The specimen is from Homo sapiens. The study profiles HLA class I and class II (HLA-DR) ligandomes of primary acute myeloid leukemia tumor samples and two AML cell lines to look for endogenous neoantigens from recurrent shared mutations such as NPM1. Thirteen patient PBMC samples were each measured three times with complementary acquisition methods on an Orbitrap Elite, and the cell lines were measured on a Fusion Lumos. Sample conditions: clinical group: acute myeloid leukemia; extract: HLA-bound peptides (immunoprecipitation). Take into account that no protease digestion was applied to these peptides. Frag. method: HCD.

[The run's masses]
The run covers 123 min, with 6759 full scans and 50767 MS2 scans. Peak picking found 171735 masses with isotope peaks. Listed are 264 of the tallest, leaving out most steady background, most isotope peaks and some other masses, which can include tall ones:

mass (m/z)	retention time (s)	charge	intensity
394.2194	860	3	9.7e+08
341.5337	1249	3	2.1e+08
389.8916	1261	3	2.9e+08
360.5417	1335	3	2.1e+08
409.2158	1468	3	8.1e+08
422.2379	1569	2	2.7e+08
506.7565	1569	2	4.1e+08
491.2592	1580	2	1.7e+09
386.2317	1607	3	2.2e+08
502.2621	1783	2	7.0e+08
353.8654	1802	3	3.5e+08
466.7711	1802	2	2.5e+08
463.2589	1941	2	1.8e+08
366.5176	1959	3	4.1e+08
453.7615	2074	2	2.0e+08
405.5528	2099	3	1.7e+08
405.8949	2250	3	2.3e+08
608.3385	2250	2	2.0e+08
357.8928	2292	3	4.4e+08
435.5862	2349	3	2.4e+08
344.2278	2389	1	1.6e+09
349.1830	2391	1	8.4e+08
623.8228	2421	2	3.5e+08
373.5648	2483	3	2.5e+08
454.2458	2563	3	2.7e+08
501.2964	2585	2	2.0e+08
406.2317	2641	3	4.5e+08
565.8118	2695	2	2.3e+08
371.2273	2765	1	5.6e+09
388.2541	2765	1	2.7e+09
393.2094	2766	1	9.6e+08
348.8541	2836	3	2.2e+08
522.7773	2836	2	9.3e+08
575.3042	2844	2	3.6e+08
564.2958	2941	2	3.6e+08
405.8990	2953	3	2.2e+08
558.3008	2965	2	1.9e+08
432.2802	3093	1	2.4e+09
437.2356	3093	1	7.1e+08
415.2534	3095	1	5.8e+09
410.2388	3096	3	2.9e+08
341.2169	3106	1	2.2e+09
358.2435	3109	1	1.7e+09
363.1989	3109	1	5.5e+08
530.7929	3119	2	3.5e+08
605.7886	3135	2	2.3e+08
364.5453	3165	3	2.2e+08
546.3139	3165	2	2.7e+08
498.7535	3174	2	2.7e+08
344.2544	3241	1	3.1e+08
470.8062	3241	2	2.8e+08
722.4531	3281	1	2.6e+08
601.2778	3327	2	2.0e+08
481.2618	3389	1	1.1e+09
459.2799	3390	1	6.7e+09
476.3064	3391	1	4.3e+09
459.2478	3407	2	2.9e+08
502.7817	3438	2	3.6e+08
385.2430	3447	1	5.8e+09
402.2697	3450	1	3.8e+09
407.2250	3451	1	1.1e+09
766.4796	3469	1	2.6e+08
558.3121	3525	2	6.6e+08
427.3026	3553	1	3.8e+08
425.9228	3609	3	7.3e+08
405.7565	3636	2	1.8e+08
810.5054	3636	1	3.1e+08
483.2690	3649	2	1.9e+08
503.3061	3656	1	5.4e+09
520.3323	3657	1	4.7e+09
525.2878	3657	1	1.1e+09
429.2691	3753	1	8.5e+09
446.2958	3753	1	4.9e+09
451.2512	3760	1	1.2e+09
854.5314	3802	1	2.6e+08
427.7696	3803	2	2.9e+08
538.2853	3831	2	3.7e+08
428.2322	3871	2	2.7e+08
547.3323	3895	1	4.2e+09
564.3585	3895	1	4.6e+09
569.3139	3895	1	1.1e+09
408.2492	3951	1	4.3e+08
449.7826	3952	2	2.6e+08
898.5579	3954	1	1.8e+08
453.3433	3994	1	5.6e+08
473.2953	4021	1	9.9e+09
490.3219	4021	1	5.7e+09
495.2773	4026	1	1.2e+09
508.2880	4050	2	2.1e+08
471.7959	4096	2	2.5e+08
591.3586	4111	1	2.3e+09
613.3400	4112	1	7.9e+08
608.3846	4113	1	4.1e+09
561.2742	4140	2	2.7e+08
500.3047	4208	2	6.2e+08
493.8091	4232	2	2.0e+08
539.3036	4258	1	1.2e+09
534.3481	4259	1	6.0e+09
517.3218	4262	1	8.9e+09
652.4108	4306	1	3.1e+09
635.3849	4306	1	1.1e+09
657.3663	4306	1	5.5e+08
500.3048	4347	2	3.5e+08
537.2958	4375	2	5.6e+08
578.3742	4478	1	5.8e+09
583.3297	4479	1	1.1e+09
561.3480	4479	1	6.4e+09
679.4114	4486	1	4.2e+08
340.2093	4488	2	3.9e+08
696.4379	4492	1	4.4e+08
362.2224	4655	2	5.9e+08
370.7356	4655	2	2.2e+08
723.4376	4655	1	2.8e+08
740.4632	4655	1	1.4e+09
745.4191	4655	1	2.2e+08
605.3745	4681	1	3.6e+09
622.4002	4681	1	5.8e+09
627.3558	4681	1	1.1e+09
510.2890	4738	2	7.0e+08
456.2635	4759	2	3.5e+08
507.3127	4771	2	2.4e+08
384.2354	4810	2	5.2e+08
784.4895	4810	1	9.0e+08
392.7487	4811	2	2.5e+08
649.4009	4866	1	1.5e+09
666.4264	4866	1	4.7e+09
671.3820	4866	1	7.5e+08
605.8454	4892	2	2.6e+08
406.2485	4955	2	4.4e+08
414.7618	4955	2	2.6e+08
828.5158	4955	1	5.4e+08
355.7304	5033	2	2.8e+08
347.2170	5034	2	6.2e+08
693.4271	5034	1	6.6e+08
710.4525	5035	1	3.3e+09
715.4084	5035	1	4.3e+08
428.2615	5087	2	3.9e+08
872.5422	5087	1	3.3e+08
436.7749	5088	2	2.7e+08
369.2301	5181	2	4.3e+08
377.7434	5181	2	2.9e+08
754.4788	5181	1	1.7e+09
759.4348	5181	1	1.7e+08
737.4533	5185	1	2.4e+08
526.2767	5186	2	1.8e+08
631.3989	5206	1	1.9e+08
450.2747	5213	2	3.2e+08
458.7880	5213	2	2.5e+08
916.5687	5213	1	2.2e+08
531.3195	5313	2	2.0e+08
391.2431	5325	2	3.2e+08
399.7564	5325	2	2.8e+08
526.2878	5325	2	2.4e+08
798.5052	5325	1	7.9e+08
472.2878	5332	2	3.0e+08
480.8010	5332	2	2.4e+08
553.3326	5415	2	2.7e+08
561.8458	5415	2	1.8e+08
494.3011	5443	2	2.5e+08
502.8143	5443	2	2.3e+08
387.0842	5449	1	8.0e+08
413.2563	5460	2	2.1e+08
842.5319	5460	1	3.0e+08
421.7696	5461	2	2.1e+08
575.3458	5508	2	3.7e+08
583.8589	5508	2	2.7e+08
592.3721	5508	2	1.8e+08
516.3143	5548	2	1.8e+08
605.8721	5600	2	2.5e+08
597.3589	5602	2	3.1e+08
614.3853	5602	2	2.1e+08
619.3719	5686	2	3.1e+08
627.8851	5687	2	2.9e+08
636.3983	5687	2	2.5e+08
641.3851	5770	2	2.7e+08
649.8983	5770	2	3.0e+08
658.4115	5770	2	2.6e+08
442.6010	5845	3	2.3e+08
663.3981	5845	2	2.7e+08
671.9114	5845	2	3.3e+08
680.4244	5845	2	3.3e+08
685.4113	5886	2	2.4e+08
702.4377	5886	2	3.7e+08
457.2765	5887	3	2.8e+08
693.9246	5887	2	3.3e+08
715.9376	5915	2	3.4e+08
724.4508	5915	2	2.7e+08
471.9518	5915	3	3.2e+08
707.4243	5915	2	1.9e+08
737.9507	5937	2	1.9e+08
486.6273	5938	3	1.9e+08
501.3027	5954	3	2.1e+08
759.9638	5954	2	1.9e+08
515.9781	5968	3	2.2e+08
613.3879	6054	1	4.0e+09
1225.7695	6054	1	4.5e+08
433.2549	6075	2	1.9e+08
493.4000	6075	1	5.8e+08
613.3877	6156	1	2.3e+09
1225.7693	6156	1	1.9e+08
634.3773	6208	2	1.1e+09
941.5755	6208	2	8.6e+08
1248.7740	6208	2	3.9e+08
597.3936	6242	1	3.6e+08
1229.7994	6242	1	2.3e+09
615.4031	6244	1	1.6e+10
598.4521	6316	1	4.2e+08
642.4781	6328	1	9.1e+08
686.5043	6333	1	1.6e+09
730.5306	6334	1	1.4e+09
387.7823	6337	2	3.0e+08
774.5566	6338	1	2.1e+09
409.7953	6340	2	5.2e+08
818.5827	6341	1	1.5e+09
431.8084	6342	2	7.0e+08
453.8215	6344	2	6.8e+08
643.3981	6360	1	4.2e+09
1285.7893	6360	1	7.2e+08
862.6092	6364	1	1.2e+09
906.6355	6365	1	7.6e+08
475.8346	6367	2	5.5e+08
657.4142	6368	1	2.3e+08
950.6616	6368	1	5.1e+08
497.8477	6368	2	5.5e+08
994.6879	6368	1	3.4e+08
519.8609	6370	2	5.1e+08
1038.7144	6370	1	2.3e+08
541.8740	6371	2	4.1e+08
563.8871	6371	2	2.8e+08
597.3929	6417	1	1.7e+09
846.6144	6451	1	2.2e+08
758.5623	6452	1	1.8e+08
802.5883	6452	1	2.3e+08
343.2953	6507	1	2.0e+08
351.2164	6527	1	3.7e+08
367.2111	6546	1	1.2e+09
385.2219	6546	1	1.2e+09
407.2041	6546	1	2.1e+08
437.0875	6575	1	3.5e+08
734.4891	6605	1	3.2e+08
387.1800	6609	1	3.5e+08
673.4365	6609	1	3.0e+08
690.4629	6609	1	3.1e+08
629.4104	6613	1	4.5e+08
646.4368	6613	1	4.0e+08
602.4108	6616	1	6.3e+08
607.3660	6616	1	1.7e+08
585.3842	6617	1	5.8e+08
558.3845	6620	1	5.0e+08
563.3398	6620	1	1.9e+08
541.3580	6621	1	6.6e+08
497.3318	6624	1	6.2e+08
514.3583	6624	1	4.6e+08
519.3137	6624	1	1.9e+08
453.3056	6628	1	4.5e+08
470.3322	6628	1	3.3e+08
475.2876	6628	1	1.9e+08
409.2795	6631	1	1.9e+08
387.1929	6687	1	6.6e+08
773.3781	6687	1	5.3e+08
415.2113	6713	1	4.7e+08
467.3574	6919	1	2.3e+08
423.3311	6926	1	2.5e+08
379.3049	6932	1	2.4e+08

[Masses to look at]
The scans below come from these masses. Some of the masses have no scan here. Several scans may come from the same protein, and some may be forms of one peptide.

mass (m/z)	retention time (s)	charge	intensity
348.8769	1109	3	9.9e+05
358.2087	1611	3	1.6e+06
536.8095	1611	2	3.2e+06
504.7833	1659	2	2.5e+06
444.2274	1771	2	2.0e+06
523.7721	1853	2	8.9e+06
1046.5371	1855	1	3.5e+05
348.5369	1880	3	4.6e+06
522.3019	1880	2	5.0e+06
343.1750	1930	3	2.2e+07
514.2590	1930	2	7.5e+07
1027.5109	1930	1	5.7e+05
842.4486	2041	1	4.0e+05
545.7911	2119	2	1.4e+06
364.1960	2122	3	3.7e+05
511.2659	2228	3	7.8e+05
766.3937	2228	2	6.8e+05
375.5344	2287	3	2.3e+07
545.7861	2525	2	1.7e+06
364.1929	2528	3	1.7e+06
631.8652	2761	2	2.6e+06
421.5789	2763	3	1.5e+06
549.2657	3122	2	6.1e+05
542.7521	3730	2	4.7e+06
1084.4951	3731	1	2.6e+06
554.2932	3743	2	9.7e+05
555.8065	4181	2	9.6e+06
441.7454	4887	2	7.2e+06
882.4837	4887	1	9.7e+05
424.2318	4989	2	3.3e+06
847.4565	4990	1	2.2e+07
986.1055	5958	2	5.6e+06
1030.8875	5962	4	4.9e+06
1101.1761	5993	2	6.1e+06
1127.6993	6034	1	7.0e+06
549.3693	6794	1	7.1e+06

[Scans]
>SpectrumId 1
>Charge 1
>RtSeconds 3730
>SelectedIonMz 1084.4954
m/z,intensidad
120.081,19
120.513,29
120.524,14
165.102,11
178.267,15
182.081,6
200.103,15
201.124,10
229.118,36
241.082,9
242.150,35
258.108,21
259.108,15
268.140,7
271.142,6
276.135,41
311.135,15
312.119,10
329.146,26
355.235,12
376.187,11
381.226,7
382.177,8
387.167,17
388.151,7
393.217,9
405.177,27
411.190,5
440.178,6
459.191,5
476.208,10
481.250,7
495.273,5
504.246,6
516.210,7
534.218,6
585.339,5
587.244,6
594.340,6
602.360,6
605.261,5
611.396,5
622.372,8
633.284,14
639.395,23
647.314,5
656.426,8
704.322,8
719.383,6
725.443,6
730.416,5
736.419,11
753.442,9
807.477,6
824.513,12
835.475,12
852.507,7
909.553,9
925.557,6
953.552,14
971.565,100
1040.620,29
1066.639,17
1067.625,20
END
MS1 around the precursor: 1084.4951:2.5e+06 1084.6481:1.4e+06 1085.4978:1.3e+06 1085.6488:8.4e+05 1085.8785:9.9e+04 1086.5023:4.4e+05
First choice: VEFQEAQAY
Match probability: 90%
Close rivals: none
Assigned peaks: 120.08 is immonium F, 182.08 is y1, 201.12 is a2, 229.12 is b2, 376.19 is b3, 504.25 is b4, 633.28 is b5, 704.32 is b6

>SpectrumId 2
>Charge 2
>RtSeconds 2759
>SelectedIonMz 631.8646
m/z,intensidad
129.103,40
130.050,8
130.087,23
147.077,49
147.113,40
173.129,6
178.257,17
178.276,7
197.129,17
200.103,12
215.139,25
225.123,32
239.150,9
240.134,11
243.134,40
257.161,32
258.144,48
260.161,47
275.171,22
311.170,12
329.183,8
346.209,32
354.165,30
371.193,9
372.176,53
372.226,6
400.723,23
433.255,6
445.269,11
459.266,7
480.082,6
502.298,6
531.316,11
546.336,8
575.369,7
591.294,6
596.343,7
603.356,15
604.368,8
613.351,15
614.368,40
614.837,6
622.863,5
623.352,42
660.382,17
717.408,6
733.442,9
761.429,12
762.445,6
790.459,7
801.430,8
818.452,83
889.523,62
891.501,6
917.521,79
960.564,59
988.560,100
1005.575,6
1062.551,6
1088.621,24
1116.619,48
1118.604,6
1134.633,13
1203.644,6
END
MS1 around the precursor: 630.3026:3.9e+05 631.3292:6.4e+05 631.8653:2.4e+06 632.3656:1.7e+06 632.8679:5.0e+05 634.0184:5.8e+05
First choice: RLYGLGTGVAQK
Match probability: 99%
Close rivals: none
Assigned peaks: 129.10 is y1-H2O, 130.09 is y1-NH3, 147.11 is y1, 200.10 is int. AQ, 257.16 is y2-H2O, 258.14 is y2-NH3, 275.17 is y2, 329.18 is y3-NH3, 346.21 is y3, 400.72 is b8-H2O++, 433.26 is b3, 459.27 is b9++, 502.30 is y5, 575.37 is a5, 603.36 is b5, 622.86 is prec-H2O++, 623.35 is prec-NH3++, 660.38 is b6, 761.43 is b7, 790.46 is a8, 801.43 is b8-NH3, 818.45 is b8, 889.52 is a9, 917.52 is b9, 960.56 is a10, 988.56 is b10, 1088.62 is y11-H2O, 1116.62 is b11

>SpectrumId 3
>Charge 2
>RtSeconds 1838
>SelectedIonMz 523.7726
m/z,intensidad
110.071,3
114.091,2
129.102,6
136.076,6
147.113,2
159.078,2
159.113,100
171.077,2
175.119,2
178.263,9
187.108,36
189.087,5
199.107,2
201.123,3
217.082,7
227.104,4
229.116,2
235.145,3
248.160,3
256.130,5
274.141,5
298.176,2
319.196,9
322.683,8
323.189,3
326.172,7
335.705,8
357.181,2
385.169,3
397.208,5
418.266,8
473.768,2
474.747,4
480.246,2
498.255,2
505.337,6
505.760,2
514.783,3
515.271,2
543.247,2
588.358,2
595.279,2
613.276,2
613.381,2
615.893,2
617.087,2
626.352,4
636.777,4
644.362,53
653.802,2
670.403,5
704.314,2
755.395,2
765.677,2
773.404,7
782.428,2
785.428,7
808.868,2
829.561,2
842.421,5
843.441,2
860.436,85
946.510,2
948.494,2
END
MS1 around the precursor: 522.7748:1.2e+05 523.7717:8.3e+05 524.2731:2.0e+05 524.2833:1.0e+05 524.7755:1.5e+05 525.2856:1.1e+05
First choice: SVSEPEVATK
Match probability: 99%
Close rivals: none
Assigned peaks: 129.10 is y1-H2O, 147.11 is y1, 159.11 is a2, 187.11 is b2, 189.09 is int. SE-CO, 199.11 is int. EP-CO, 201.12 is int. EV-CO, 217.08 is int. SE, 227.10 is int. EP, 229.12 is int. EV, 248.16 is y2, 256.13 is b3-H2O, 274.14 is b3, 319.20 is y3, 322.68 is y6++, 326.17 is int. PEV, 385.17 is b4-H2O, 397.21 is int. PEVA, 418.27 is y4, 498.26 is int. PEVAT, 626.35 is y6-H2O, 644.36 is y6, 755.40 is y7-H2O, 773.40 is y7, 842.42 is y8-H2O, 860.44 is y8

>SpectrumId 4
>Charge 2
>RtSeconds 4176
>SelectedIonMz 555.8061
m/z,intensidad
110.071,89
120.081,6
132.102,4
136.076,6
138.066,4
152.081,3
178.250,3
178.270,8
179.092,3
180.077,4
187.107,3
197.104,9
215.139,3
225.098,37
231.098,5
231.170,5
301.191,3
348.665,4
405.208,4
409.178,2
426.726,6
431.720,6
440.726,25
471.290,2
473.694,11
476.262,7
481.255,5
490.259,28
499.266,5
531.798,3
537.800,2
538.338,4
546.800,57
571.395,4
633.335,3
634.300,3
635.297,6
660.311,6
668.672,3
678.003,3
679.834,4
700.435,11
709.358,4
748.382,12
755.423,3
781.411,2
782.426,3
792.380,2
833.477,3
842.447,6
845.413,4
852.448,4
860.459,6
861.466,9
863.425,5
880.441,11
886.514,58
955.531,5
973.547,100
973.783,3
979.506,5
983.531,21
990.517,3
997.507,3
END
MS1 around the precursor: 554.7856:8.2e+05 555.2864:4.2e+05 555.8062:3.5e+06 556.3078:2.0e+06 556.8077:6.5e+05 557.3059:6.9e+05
First choice: HSWERLAVL
Match probability: 99%
Close rivals: none
Assigned peaks: 110.07 is immonium H, 132.10 is y1, 197.10 is a2, 225.10 is b2, 231.17 is y2, 348.67 is b5++, 405.21 is b6++, 431.72 is b7-H2O++, 440.73 is b7++, 481.26 is b8-H2O++, 490.26 is b8++, 546.80 is prec-H2O++, 571.40 is y5, 700.44 is y6, 792.38 is b6-NH3, 852.45 is a7, 880.44 is b7, 886.51 is y7, 955.53 is y8-H2O, 973.55 is y8, 979.51 is b8

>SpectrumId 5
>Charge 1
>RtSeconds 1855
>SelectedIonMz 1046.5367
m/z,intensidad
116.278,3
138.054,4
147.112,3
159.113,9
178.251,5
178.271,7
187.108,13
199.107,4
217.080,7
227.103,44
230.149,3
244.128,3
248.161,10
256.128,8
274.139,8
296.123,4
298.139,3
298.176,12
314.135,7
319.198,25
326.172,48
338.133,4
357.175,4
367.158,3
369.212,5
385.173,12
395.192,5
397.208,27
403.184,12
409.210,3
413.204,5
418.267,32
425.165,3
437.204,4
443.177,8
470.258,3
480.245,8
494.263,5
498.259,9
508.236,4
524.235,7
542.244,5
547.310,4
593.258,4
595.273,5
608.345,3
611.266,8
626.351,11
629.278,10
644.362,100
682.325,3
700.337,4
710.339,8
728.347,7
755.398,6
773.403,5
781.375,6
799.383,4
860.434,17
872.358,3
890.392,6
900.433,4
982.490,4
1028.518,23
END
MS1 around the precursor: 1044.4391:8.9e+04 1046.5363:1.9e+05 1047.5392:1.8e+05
Same neutral mass as scan 3, at another charge and at about the same time. Shared peaks include scan 3's b3, y1, y2, y3, y4, y6, y7 and y8.
First choice: SVSEPEVATK
Match probability: 99%
Close rivals: none
Assigned peaks: 147.11 is y1, 159.11 is a2, 187.11 is b2, 199.11 is int. EP-CO, 217.08 is int. SE, 227.10 is int. EP, 230.15 is y2-H2O, 248.16 is y2, 274.14 is b3, 296.12 is int. SEP-H2O, 314.14 is int. SEP, 319.20 is y3, 326.17 is int. PEV, 397.21 is int. PEVA, 403.18 is b4, 413.20 is int. VSEP, 418.27 is y4, 443.18 is int. SEPE, 498.26 is int. PEVAT, 547.31 is y5, 611.27 is b6-H2O, 626.35 is y6-H2O, 629.28 is b6, 644.36 is y6, 710.34 is b7-H2O, 728.35 is b7, 755.40 is y7-H2O, 773.40 is y7, 781.38 is b8-H2O, 799.38 is b8, 860.43 is y8, 900.43 is b9, 1028.52 is prec-H2O

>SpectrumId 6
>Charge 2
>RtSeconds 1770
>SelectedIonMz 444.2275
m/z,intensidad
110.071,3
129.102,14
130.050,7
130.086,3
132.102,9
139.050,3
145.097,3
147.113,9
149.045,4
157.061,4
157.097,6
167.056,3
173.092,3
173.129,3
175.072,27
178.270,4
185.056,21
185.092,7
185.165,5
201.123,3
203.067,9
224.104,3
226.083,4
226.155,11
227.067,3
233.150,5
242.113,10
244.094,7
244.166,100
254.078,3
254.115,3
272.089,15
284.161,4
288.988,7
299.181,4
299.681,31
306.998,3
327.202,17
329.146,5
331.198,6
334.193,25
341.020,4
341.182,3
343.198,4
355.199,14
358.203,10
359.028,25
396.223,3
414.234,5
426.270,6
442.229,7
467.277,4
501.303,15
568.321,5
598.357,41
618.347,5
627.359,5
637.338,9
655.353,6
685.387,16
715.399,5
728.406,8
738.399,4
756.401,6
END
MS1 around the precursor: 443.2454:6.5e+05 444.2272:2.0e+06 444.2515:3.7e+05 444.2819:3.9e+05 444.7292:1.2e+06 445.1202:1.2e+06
First choice: DSSPSGIPK
Match probability: 99%
Close rivals: none
Assigned peaks: 129.10 is y1-H2O, 130.09 is y1-NH3, 147.11 is y1, 157.10 is int. SP-CO, 175.07 is a2, 185.06 is b2-H2O, 185.09 is int. SP, 203.07 is b2, 224.10 is int. PSG-H2O, 226.16 is y2-H2O, 242.11 is int. PSG, 244.17 is y2, 272.09 is b3-H2O, 299.68 is y6++, 329.15 is int. SPSG, 334.19 is y7-H2O++, 343.20 is y7++, 355.20 is int. PSGI, 501.30 is y5, 598.36 is y6, 685.39 is y7

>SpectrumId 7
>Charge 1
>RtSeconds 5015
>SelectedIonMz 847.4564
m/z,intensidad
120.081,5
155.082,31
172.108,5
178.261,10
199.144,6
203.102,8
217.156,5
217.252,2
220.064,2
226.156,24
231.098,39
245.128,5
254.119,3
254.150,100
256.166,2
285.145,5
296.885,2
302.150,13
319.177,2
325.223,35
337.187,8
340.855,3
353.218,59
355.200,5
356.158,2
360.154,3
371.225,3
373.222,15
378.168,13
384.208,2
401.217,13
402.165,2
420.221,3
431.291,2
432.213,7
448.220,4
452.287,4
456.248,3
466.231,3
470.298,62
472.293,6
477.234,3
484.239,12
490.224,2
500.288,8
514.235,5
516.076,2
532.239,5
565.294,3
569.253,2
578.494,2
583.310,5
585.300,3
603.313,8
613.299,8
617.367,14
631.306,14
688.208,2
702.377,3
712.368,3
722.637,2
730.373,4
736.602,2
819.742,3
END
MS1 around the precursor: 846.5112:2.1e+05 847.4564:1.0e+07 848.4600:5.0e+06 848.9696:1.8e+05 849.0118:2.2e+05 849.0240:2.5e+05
First choice: TEFPGVVV
Match probability: 99%
Close rivals: none
Assigned peaks: 120.08 is immonium F, 199.14 is y2-H2O, 203.10 is a2, 217.16 is y2, 231.10 is b2, 254.15 is int. PGV, 256.17 is int. GVV, 302.15 is int. FPG, 353.22 is int. PGVV, 378.17 is b3, 401.22 is int. FPGV, 470.30 is y5, 514.24 is b5-H2O, 532.24 is b5, 603.31 is a6, 613.30 is b6-H2O, 617.37 is y6, 631.31 is b6, 712.37 is b7-H2O, 730.37 is b7

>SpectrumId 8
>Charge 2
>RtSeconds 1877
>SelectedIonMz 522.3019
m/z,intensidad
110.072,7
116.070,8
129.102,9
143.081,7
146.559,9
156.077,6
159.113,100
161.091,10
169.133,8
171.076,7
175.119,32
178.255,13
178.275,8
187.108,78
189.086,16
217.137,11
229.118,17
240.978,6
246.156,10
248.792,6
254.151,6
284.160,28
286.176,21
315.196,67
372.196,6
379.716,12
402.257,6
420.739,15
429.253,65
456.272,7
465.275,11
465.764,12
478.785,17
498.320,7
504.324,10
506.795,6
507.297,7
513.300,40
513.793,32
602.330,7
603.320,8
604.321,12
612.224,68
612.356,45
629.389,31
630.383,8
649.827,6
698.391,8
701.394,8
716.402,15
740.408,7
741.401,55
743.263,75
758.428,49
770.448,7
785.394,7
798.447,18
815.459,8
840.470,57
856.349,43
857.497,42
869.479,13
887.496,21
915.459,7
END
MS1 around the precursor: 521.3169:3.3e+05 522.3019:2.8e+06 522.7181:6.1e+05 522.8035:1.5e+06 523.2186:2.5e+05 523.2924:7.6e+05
First choice: SVVEGGLRAR
Match probability: 99%
Close rivals: none
Assigned peaks: 159.11 is a2, 175.12 is y1, 187.11 is b2, 229.12 is int. VE, 246.16 is y2, 286.18 is b3, 315.20 is y6++, 379.72 is y7++, 402.26 is y3, 420.74 is y8-NH3++, 429.25 is y8++, 478.79 is y9++, 498.32 is y4-NH3, 513.30 is prec-H2O++, 513.79 is prec-NH3++, 612.36 is y6-NH3, 629.39 is y6, 741.40 is y7-NH3, 758.43 is y7, 770.45 is a8, 798.45 is b8, 840.47 is y8-NH3, 857.50 is y8, 869.48 is b9

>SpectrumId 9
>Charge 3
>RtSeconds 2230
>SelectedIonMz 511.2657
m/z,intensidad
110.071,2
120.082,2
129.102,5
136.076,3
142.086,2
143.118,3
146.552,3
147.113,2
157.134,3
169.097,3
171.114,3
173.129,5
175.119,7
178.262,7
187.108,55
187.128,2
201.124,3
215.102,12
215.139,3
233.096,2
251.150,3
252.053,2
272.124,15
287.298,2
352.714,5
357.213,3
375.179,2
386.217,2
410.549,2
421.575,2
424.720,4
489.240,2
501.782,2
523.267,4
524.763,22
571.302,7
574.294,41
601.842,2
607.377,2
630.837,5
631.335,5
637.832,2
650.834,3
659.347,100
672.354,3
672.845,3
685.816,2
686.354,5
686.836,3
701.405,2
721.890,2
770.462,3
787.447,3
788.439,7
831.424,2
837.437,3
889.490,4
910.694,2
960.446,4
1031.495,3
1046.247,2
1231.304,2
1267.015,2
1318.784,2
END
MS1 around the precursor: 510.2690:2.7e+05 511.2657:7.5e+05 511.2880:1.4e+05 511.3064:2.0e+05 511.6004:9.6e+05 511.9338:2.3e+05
First choice: DVGLVAENSRSTQR
Match probability: 99%
Close rivals: none
Assigned peaks: 143.12 is int. GL-CO, 171.11 is int. GL, 175.12 is y1, 187.11 is a2, 215.10 is b2, 272.12 is b3, 386.22 is y3-H2O, 424.72 is y7++, 489.24 is y8++, 524.76 is y9++, 574.29 is y10++, 630.84 is y11++, 631.34 is y11++ isotope, 650.83 is y12-NH3++, 659.35 is y12++, 960.45 is y8-NH3, 1031.50 is y9-NH3

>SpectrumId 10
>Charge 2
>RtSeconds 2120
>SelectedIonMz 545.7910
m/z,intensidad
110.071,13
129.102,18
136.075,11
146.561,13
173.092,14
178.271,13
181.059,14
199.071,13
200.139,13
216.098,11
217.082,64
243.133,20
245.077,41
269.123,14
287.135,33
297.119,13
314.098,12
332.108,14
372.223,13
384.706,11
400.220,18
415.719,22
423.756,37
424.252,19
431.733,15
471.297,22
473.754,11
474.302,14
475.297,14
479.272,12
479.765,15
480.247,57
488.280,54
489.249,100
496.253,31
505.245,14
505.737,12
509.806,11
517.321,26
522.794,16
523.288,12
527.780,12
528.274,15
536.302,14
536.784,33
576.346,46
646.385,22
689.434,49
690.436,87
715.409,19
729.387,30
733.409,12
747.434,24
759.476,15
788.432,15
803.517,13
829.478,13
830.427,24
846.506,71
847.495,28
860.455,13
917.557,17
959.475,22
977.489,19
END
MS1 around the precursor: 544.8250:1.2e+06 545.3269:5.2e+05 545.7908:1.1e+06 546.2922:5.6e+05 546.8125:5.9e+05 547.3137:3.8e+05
First choice: DESIRKTEI
Match probability: 99%
Close rivals: none
Assigned peaks: 217.08 is a2, 243.13 is y2-H2O, 245.08 is b2, 314.10 is b3-H2O, 332.11 is b3, 415.72 is b7++, 423.76 is y7++, 479.27 is y8-H2O++, 479.77 is y8-NH3++, 480.25 is b8++, 488.28 is y8++, 536.78 is prec-H2O++, 646.39 is y5, 729.39 is b6, 759.48 is y6, 829.48 is y7-NH3, 830.43 is b7, 846.51 is y7, 959.48 is b8

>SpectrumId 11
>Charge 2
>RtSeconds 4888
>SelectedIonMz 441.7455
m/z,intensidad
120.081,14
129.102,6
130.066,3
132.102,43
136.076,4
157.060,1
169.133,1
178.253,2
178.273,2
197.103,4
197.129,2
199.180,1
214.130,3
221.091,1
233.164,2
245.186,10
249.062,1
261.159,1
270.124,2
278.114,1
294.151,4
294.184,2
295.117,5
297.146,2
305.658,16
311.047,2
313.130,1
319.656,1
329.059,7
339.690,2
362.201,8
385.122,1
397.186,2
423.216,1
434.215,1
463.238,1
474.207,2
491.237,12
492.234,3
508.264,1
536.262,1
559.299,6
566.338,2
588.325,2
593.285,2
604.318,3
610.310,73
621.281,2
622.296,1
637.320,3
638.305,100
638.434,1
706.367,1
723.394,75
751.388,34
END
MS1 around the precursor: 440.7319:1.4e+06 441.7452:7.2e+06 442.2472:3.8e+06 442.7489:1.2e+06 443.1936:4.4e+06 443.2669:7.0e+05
First choice: GRYGGFLL
Match probability: 99%
Close rivals: none
Assigned peaks: 120.08 is immonium F, 132.10 is y1, 136.08 is immonium Y, 197.10 is b2-NH3, 214.13 is b2, 221.09 is int. YG, 233.16 is int. FL-CO, 245.19 is y2, 261.16 is int. FL, 278.11 is int. YGG, 319.66 is b6++, 434.22 is b4, 463.24 is a5, 474.21 is b5-NH3, 491.24 is b5, 610.31 is a6, 621.28 is b6-NH3, 638.31 is b6, 723.39 is a7, 751.39 is b7

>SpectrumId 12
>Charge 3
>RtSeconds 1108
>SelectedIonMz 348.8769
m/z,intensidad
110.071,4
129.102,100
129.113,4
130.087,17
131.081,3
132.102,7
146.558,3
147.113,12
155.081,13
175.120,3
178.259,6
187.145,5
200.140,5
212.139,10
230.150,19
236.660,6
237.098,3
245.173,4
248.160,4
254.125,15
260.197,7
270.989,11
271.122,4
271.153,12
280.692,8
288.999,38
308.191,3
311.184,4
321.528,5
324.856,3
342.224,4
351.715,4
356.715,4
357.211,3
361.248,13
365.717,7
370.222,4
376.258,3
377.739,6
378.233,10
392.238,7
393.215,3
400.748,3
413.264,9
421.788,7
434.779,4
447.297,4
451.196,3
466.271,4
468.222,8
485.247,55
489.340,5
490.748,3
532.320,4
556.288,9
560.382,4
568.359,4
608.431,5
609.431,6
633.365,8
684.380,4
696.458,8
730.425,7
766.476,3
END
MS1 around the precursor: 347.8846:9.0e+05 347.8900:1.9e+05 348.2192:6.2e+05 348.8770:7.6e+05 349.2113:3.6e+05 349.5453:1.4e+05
First choice: NRVDAKTKL
Match probability: 99%
Close rivals: none
Assigned peaks: 129.11 is immonium R, 132.10 is y1, 236.66 is y4-NH3++, 245.17 is y4++, 254.13 is b2-NH3, 260.20 is y2, 271.15 is b2, 280.69 is y5++, 342.22 is a3, 361.25 is y3, 370.22 is b3, 393.22 is b7++, 468.22 is b4-NH3, 485.25 is b4, 489.34 is y4, 556.29 is b5, 560.38 is y5, 684.38 is b6

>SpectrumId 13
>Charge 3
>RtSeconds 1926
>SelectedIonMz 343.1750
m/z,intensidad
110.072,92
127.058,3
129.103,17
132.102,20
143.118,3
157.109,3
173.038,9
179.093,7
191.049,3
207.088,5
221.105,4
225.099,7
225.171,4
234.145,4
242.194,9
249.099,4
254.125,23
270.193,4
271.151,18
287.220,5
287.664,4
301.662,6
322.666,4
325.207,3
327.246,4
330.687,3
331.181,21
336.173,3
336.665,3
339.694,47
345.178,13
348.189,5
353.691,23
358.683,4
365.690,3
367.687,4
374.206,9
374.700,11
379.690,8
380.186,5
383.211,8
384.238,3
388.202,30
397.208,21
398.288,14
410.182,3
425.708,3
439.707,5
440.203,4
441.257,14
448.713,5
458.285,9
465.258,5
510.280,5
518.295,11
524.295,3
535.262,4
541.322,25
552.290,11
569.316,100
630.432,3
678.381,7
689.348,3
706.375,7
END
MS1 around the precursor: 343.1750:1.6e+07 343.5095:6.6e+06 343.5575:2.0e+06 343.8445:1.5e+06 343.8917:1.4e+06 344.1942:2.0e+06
First choice: NRLGQHSCL
Match probability: 99%
Close rivals: none
Assigned peaks: 110.07 is immonium H, 132.10 is y1, 173.04 is int. SC-H2O, 191.05 is int. SC, 207.09 is int. HS-H2O, 225.10 is int. HS, 254.13 is b2-NH3, 270.19 is int. RL, 271.15 is b2, 345.18 is b6-NH3++, 353.69 is b6++, 384.24 is b3, 388.20 is b7-H2O++, 397.21 is b7++, 410.18 is int. GQHS, 439.71 is b8-H2O++, 440.20 is b8-NH3++, 441.26 is b4, 448.71 is b8++, 541.32 is a5, 552.29 is b5-NH3, 569.32 is b5, 678.38 is a6, 689.35 is b6-NH3, 706.38 is b6

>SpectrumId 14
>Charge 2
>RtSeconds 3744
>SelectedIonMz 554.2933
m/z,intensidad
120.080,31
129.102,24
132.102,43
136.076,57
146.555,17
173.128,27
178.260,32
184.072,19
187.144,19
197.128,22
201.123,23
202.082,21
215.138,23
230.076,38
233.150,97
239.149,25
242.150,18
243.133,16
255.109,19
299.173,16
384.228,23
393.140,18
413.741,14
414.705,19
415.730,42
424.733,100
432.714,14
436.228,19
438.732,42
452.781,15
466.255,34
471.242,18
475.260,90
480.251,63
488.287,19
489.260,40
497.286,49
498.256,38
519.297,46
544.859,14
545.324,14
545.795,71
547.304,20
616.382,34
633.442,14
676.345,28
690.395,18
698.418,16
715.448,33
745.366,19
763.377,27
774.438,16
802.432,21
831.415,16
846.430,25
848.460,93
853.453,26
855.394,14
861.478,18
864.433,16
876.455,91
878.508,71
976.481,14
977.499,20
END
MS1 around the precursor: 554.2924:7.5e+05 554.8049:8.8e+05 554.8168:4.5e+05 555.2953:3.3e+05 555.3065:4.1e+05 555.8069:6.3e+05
First choice: NDYVRVTQL
Match probability: 95%
Close rivals: none
Assigned peaks: 132.10 is y1, 136.08 is immonium Y, 202.08 is a2, 230.08 is b2, 242.15 is y2-H2O, 243.13 is y2-NH3, 393.14 is b3, 616.38 is y5, 698.42 is y6-NH3, 715.45 is y6, 861.48 is y7-NH3, 878.51 is y7, 976.48 is b8

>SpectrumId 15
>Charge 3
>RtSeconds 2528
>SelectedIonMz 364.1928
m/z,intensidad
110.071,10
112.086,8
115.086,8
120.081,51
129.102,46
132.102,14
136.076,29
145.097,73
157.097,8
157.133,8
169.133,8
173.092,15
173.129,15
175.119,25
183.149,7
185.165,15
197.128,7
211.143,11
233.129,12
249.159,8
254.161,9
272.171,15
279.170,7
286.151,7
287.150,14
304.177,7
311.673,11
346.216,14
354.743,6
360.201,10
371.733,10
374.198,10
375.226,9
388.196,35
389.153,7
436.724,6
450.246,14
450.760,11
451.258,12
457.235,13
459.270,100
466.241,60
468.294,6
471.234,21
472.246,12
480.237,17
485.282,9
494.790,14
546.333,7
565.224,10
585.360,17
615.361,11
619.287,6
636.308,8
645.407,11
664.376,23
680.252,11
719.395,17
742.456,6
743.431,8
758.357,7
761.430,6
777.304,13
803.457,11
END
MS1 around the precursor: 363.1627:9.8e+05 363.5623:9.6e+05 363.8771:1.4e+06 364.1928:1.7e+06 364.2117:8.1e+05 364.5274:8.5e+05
First choice: FREGERPSL
Match probability: 99%
Close rivals: none
Assigned peaks: 112.09 is immonium R-NH3, 120.08 is immonium F, 132.10 is y1, 287.15 is b2-NH3, 304.18 is b2, 388.20 is b6++, 436.72 is b7++, 471.23 is b8-H2O++, 472.25 is y8++, 480.24 is b8++, 619.29 is b5, 758.36 is b6-NH3

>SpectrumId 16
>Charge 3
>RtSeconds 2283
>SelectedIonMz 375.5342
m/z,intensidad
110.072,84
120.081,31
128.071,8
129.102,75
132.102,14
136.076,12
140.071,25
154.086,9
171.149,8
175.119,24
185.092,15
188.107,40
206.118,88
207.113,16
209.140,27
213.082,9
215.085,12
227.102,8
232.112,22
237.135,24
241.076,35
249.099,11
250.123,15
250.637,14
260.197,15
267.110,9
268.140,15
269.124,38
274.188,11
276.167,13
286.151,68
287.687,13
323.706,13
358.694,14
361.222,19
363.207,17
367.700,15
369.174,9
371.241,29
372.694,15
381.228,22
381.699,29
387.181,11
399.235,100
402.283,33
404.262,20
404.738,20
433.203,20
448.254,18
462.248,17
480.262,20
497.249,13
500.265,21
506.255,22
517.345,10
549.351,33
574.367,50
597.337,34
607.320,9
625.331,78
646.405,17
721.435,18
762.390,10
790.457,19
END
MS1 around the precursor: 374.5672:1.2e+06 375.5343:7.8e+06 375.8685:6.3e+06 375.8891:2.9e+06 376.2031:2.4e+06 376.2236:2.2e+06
First choice: ERLPEHCKL
Match probability: 99%
Close rivals: none
Assigned peaks: 110.07 is immonium H, 132.10 is y1, 250.64 is y4++, 260.20 is y2, 268.14 is b2-H2O, 269.12 is b2-NH3, 286.15 is b2, 363.21 is y3, 371.24 is a3, 372.69 is b6-H2O++, 381.23 is b3-H2O, 381.70 is b6++, 399.24 is b3, 433.20 is b7++, 497.25 is b8++, 500.27 is y4, 597.34 is a5, 607.32 is b5-H2O, 625.33 is b5, 762.39 is b6

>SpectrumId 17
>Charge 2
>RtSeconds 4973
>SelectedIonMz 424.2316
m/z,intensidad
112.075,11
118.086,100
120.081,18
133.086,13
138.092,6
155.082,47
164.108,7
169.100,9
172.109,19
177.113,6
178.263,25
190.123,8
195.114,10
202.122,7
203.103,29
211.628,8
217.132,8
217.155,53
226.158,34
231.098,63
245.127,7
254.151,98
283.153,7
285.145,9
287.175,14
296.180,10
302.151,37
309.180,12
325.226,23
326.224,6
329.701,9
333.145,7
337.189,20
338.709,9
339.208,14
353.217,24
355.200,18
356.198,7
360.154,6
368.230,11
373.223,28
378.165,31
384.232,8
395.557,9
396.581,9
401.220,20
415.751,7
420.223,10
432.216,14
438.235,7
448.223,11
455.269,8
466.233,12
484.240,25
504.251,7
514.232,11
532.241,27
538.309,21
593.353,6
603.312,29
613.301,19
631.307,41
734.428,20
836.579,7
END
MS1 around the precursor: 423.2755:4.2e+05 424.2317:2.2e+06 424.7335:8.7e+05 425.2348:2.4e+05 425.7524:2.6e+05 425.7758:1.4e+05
Same neutral mass as scan 7, at another charge. Recurring here: that scan's b2, b3, b5, b6 and y2.
First choice: TEFPGVVV
Match probability: 95%
Close rivals: none
Assigned peaks: 118.09 is y1, 120.08 is immonium F, 203.10 is a2, 217.16 is y2, 231.10 is b2, 254.15 is int. PGV, 302.15 is int. FPG, 353.22 is int. PGVV, 360.15 is b3-H2O, 378.17 is b3, 401.22 is int. FPGV, 514.23 is b5-H2O, 532.24 is b5, 603.31 is a6, 613.30 is b6-H2O, 631.31 is b6

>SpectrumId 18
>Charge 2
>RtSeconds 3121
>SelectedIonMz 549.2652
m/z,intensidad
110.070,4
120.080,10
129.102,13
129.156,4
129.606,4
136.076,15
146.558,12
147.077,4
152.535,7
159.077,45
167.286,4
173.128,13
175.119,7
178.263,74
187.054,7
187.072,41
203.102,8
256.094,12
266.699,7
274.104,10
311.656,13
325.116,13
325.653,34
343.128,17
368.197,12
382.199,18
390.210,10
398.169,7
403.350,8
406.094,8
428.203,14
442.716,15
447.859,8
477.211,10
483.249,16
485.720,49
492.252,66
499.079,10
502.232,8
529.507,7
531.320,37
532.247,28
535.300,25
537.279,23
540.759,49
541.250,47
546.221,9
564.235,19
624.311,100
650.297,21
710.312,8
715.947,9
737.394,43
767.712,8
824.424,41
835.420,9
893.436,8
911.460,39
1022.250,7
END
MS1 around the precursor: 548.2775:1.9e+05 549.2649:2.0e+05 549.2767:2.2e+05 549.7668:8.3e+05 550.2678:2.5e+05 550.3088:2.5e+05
First choice: DASSLSFNTR
Match probability: 99%
Close rivals: none
Assigned peaks: 120.08 is immonium F, 159.08 is a2, 175.12 is y1, 187.07 is b2, 256.09 is b3-H2O, 274.10 is b3, 343.13 is b4-H2O, 390.21 is y3, 537.28 is y4, 624.31 is y5, 737.39 is y6, 824.42 is y7, 911.46 is y8

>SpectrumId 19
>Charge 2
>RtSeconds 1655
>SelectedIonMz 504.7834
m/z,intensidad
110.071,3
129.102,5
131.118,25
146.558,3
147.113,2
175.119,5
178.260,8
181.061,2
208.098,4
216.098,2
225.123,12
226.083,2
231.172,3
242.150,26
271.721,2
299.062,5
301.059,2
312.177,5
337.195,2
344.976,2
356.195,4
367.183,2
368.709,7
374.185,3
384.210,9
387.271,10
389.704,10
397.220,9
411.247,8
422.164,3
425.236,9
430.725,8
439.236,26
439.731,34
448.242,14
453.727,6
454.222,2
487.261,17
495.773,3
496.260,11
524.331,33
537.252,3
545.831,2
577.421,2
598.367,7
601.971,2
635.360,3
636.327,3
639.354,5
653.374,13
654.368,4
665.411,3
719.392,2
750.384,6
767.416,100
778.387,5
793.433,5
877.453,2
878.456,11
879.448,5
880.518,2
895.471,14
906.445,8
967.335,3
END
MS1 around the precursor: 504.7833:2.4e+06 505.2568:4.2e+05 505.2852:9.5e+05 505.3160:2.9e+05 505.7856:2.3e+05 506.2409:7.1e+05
First choice: LQNEHRVL
Match probability: 99%
Close rivals: none
Assigned peaks: 110.07 is immonium H, 225.12 is b2-NH3, 231.17 is y2, 242.15 is b2, 356.20 is b3, 384.21 is y6++, 387.27 is y3, 389.70 is b6++, 430.73 is b7-NH3++, 439.24 is b7++, 439.73 is y7-NH3++, 448.24 is y7++, 495.77 is prec-H2O++, 496.26 is prec-NH3++, 524.33 is y4, 537.25 is int. NEHR, 635.36 is y5-H2O, 653.37 is y5, 750.38 is y6-NH3, 767.42 is y6, 778.39 is b6, 877.45 is b7, 878.46 is y7-NH3, 895.47 is y7

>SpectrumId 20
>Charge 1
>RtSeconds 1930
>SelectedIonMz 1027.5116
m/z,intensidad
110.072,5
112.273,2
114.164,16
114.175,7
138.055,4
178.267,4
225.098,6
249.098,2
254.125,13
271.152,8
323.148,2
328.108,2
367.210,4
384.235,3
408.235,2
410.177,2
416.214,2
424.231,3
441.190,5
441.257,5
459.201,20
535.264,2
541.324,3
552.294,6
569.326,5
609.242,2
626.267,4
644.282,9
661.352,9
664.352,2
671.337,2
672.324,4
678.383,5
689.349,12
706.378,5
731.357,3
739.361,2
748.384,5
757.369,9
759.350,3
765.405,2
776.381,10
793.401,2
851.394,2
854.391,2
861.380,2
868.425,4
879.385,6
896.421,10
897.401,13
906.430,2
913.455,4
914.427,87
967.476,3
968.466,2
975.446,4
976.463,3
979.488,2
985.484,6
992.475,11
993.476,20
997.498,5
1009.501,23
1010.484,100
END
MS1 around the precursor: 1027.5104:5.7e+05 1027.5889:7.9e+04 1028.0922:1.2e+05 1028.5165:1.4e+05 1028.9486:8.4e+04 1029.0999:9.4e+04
Same neutral mass as scan 13, at another charge and at about the same time. Shared peaks include that scan's b2, b3, b4, b5 and b6.
First choice: NRLGQHSCL
Match probability: 99%
Close rivals: none
Assigned peaks: 110.07 is immonium H, 225.10 is int. HS, 271.15 is b2, 323.15 is int. GQH, 328.11 is int. HSC, 384.24 is b3, 410.18 is int. GQHS, 424.23 is b4-NH3, 441.19 is y4-H2O, 441.26 is b4, 459.20 is y4, 541.32 is a5, 552.29 is b5-NH3, 569.33 is b5, 626.27 is y6-H2O, 644.28 is y6, 678.38 is a6, 689.35 is b6-NH3, 706.38 is b6, 739.36 is y7-H2O, 757.37 is y7, 776.38 is b7-NH3, 793.40 is b7, 868.43 is a8, 879.39 is b8-NH3, 896.42 is b8, 913.46 is y8, 1009.50 is prec-H2O, 1010.48 is prec-NH3

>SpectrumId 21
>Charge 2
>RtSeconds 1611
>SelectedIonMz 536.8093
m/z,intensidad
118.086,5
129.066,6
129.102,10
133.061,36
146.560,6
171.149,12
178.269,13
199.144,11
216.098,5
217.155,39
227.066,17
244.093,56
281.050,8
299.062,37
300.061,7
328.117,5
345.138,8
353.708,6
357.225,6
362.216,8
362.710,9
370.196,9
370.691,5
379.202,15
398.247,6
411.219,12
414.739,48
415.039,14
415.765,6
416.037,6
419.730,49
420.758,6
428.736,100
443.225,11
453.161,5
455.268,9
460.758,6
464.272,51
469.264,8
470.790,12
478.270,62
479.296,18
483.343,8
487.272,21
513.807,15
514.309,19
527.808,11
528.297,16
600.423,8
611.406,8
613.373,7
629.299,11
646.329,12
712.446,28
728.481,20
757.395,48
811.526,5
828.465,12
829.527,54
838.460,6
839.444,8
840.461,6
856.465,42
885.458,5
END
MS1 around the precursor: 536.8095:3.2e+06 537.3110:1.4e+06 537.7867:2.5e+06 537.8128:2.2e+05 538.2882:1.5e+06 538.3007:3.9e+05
First choice: DQTQRKVVV
Match probability: 99%
Close rivals: none
Assigned peaks: 118.09 is y1, 199.14 is y2-H2O, 216.10 is a2, 217.16 is y2, 227.07 is b2-NH3, 244.09 is b2, 328.12 is b3-NH3, 345.14 is b3, 370.20 is b6-H2O++, 370.69 is b6-NH3++, 379.20 is b6++, 419.73 is b7-H2O++, 428.74 is b7++, 469.26 is b8-H2O++, 478.27 is b8++, 479.30 is y8++, 483.34 is int. RKVV, 514.31 is int. TQRK, 527.81 is prec-H2O++, 528.30 is prec-NH3++, 600.42 is y5, 629.30 is b5, 728.48 is y6, 757.40 is b6, 828.47 is a7, 829.53 is y7, 838.46 is b7-H2O, 839.44 is b7-NH3, 856.47 is b7

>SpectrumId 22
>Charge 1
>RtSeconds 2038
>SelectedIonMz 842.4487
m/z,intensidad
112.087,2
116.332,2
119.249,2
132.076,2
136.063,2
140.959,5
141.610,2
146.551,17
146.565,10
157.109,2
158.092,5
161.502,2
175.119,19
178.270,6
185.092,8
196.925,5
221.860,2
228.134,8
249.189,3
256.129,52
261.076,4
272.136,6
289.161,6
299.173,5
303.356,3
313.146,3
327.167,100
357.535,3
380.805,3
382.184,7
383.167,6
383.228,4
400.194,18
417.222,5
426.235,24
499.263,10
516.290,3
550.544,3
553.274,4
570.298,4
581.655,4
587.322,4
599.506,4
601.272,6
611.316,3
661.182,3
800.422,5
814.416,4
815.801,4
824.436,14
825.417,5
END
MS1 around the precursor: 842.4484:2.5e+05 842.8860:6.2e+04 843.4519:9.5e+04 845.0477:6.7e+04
First choice: [Acetyl]-AAAAVQGGR
Match probability: 99%
Close rivals: none
Assigned peaks: 112.09 is immonium R-NH3, 157.11 is y1-H2O, 175.12 is y1, 185.09 is b2, 228.13 is a3, 256.13 is b3, 289.16 is y3, 299.17 is a4, 327.17 is b4, 400.19 is y4-NH3, 417.22 is y4, 426.24 is b5, 499.26 is y5-NH3, 516.29 is y5, 570.30 is y6-NH3, 587.32 is y6, 611.32 is b7, 824.44 is prec-H2O, 825.42 is prec-NH3

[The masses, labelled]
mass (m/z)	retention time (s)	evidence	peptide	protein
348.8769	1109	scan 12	NRVDAKTKL	SRP68
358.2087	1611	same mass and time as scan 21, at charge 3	DQTQRKVVV	EIF3M
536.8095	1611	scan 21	DQTQRKVVV	EIF3M
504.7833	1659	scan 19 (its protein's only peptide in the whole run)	LQNEHRVL	DGCR6L (or a close relative) (rests on one peptide)
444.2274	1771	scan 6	DSSPSGIPK	LIG1
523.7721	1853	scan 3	SVSEPEVATK	LIG1
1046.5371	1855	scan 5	SVSEPEVATK	LIG1
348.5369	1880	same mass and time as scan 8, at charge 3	SVVEGGLRAR	SKIC2
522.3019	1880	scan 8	SVVEGGLRAR	SKIC2
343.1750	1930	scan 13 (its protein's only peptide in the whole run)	NRLGQHSCL	ZNF330 (rests on one peptide)
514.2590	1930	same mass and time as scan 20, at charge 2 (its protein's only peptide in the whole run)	NRLGQHSCL	ZNF330 (rests on one peptide)
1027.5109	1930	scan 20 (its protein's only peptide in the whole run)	NRLGQHSCL	ZNF330 (rests on one peptide)
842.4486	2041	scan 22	[Acetyl]-AAAAVQGGR	SPCS2
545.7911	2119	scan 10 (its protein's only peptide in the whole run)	DESIRKTEI	FAM204A (rests on one peptide)
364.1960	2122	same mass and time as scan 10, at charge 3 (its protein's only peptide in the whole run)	DESIRKTEI	FAM204A (rests on one peptide)
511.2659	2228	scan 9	DVGLVAENSRSTQR	LIG1
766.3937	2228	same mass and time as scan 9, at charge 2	DVGLVAENSRSTQR	LIG1
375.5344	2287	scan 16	ERLPEHCKL	LIG1
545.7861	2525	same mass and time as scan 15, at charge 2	FREGERPSL	EIF3M
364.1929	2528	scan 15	FREGERPSL	EIF3M
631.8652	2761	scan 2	RLYGLGTGVAQK	CNOT8
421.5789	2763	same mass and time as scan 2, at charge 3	RLYGLGTGVAQK	CNOT8
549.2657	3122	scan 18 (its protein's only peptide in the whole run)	DASSLSFNTR	SFT2D1 (rests on one peptide)
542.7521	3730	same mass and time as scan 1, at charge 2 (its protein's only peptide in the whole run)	VEFQEAQAY	RAB5C (rests on one peptide)
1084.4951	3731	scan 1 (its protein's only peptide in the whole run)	VEFQEAQAY	RAB5C (rests on one peptide)
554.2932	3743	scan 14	NDYVRVTQL	TTC3
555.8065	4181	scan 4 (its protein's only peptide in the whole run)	HSWERLAVL	CFD (rests on one peptide)
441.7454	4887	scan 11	GRYGGFLL	LIG1
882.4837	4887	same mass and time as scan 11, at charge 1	GRYGGFLL	LIG1
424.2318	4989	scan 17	TEFPGVVV	CNOT8
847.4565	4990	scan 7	TEFPGVVV	CNOT8
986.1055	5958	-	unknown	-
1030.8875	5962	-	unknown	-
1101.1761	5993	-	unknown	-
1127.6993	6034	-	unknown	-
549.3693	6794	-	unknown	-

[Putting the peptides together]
- Scans 2, 7 and 17: 2 peptides of CCR4-NOT transcription complex subunit 8 (CNOT8, Q9UFF9). These scans cover residues 41-48 and 258-269 of its 292 residues.
- Scans 3, 5, 6, 9, 11 and 16: 5 peptides of DNA ligase 1 (LIG1, P18858). These scans cover residues 112-120, 199-208, 378-391, 526-534 and 773-780 of its 919 residues.
- Scans 15 and 21: 2 peptides of Eukaryotic translation initiation factor 3 subunit M (EIF3M, Q7L2H7). These scans cover residues 93-101 and 326-334 of its 374 residues.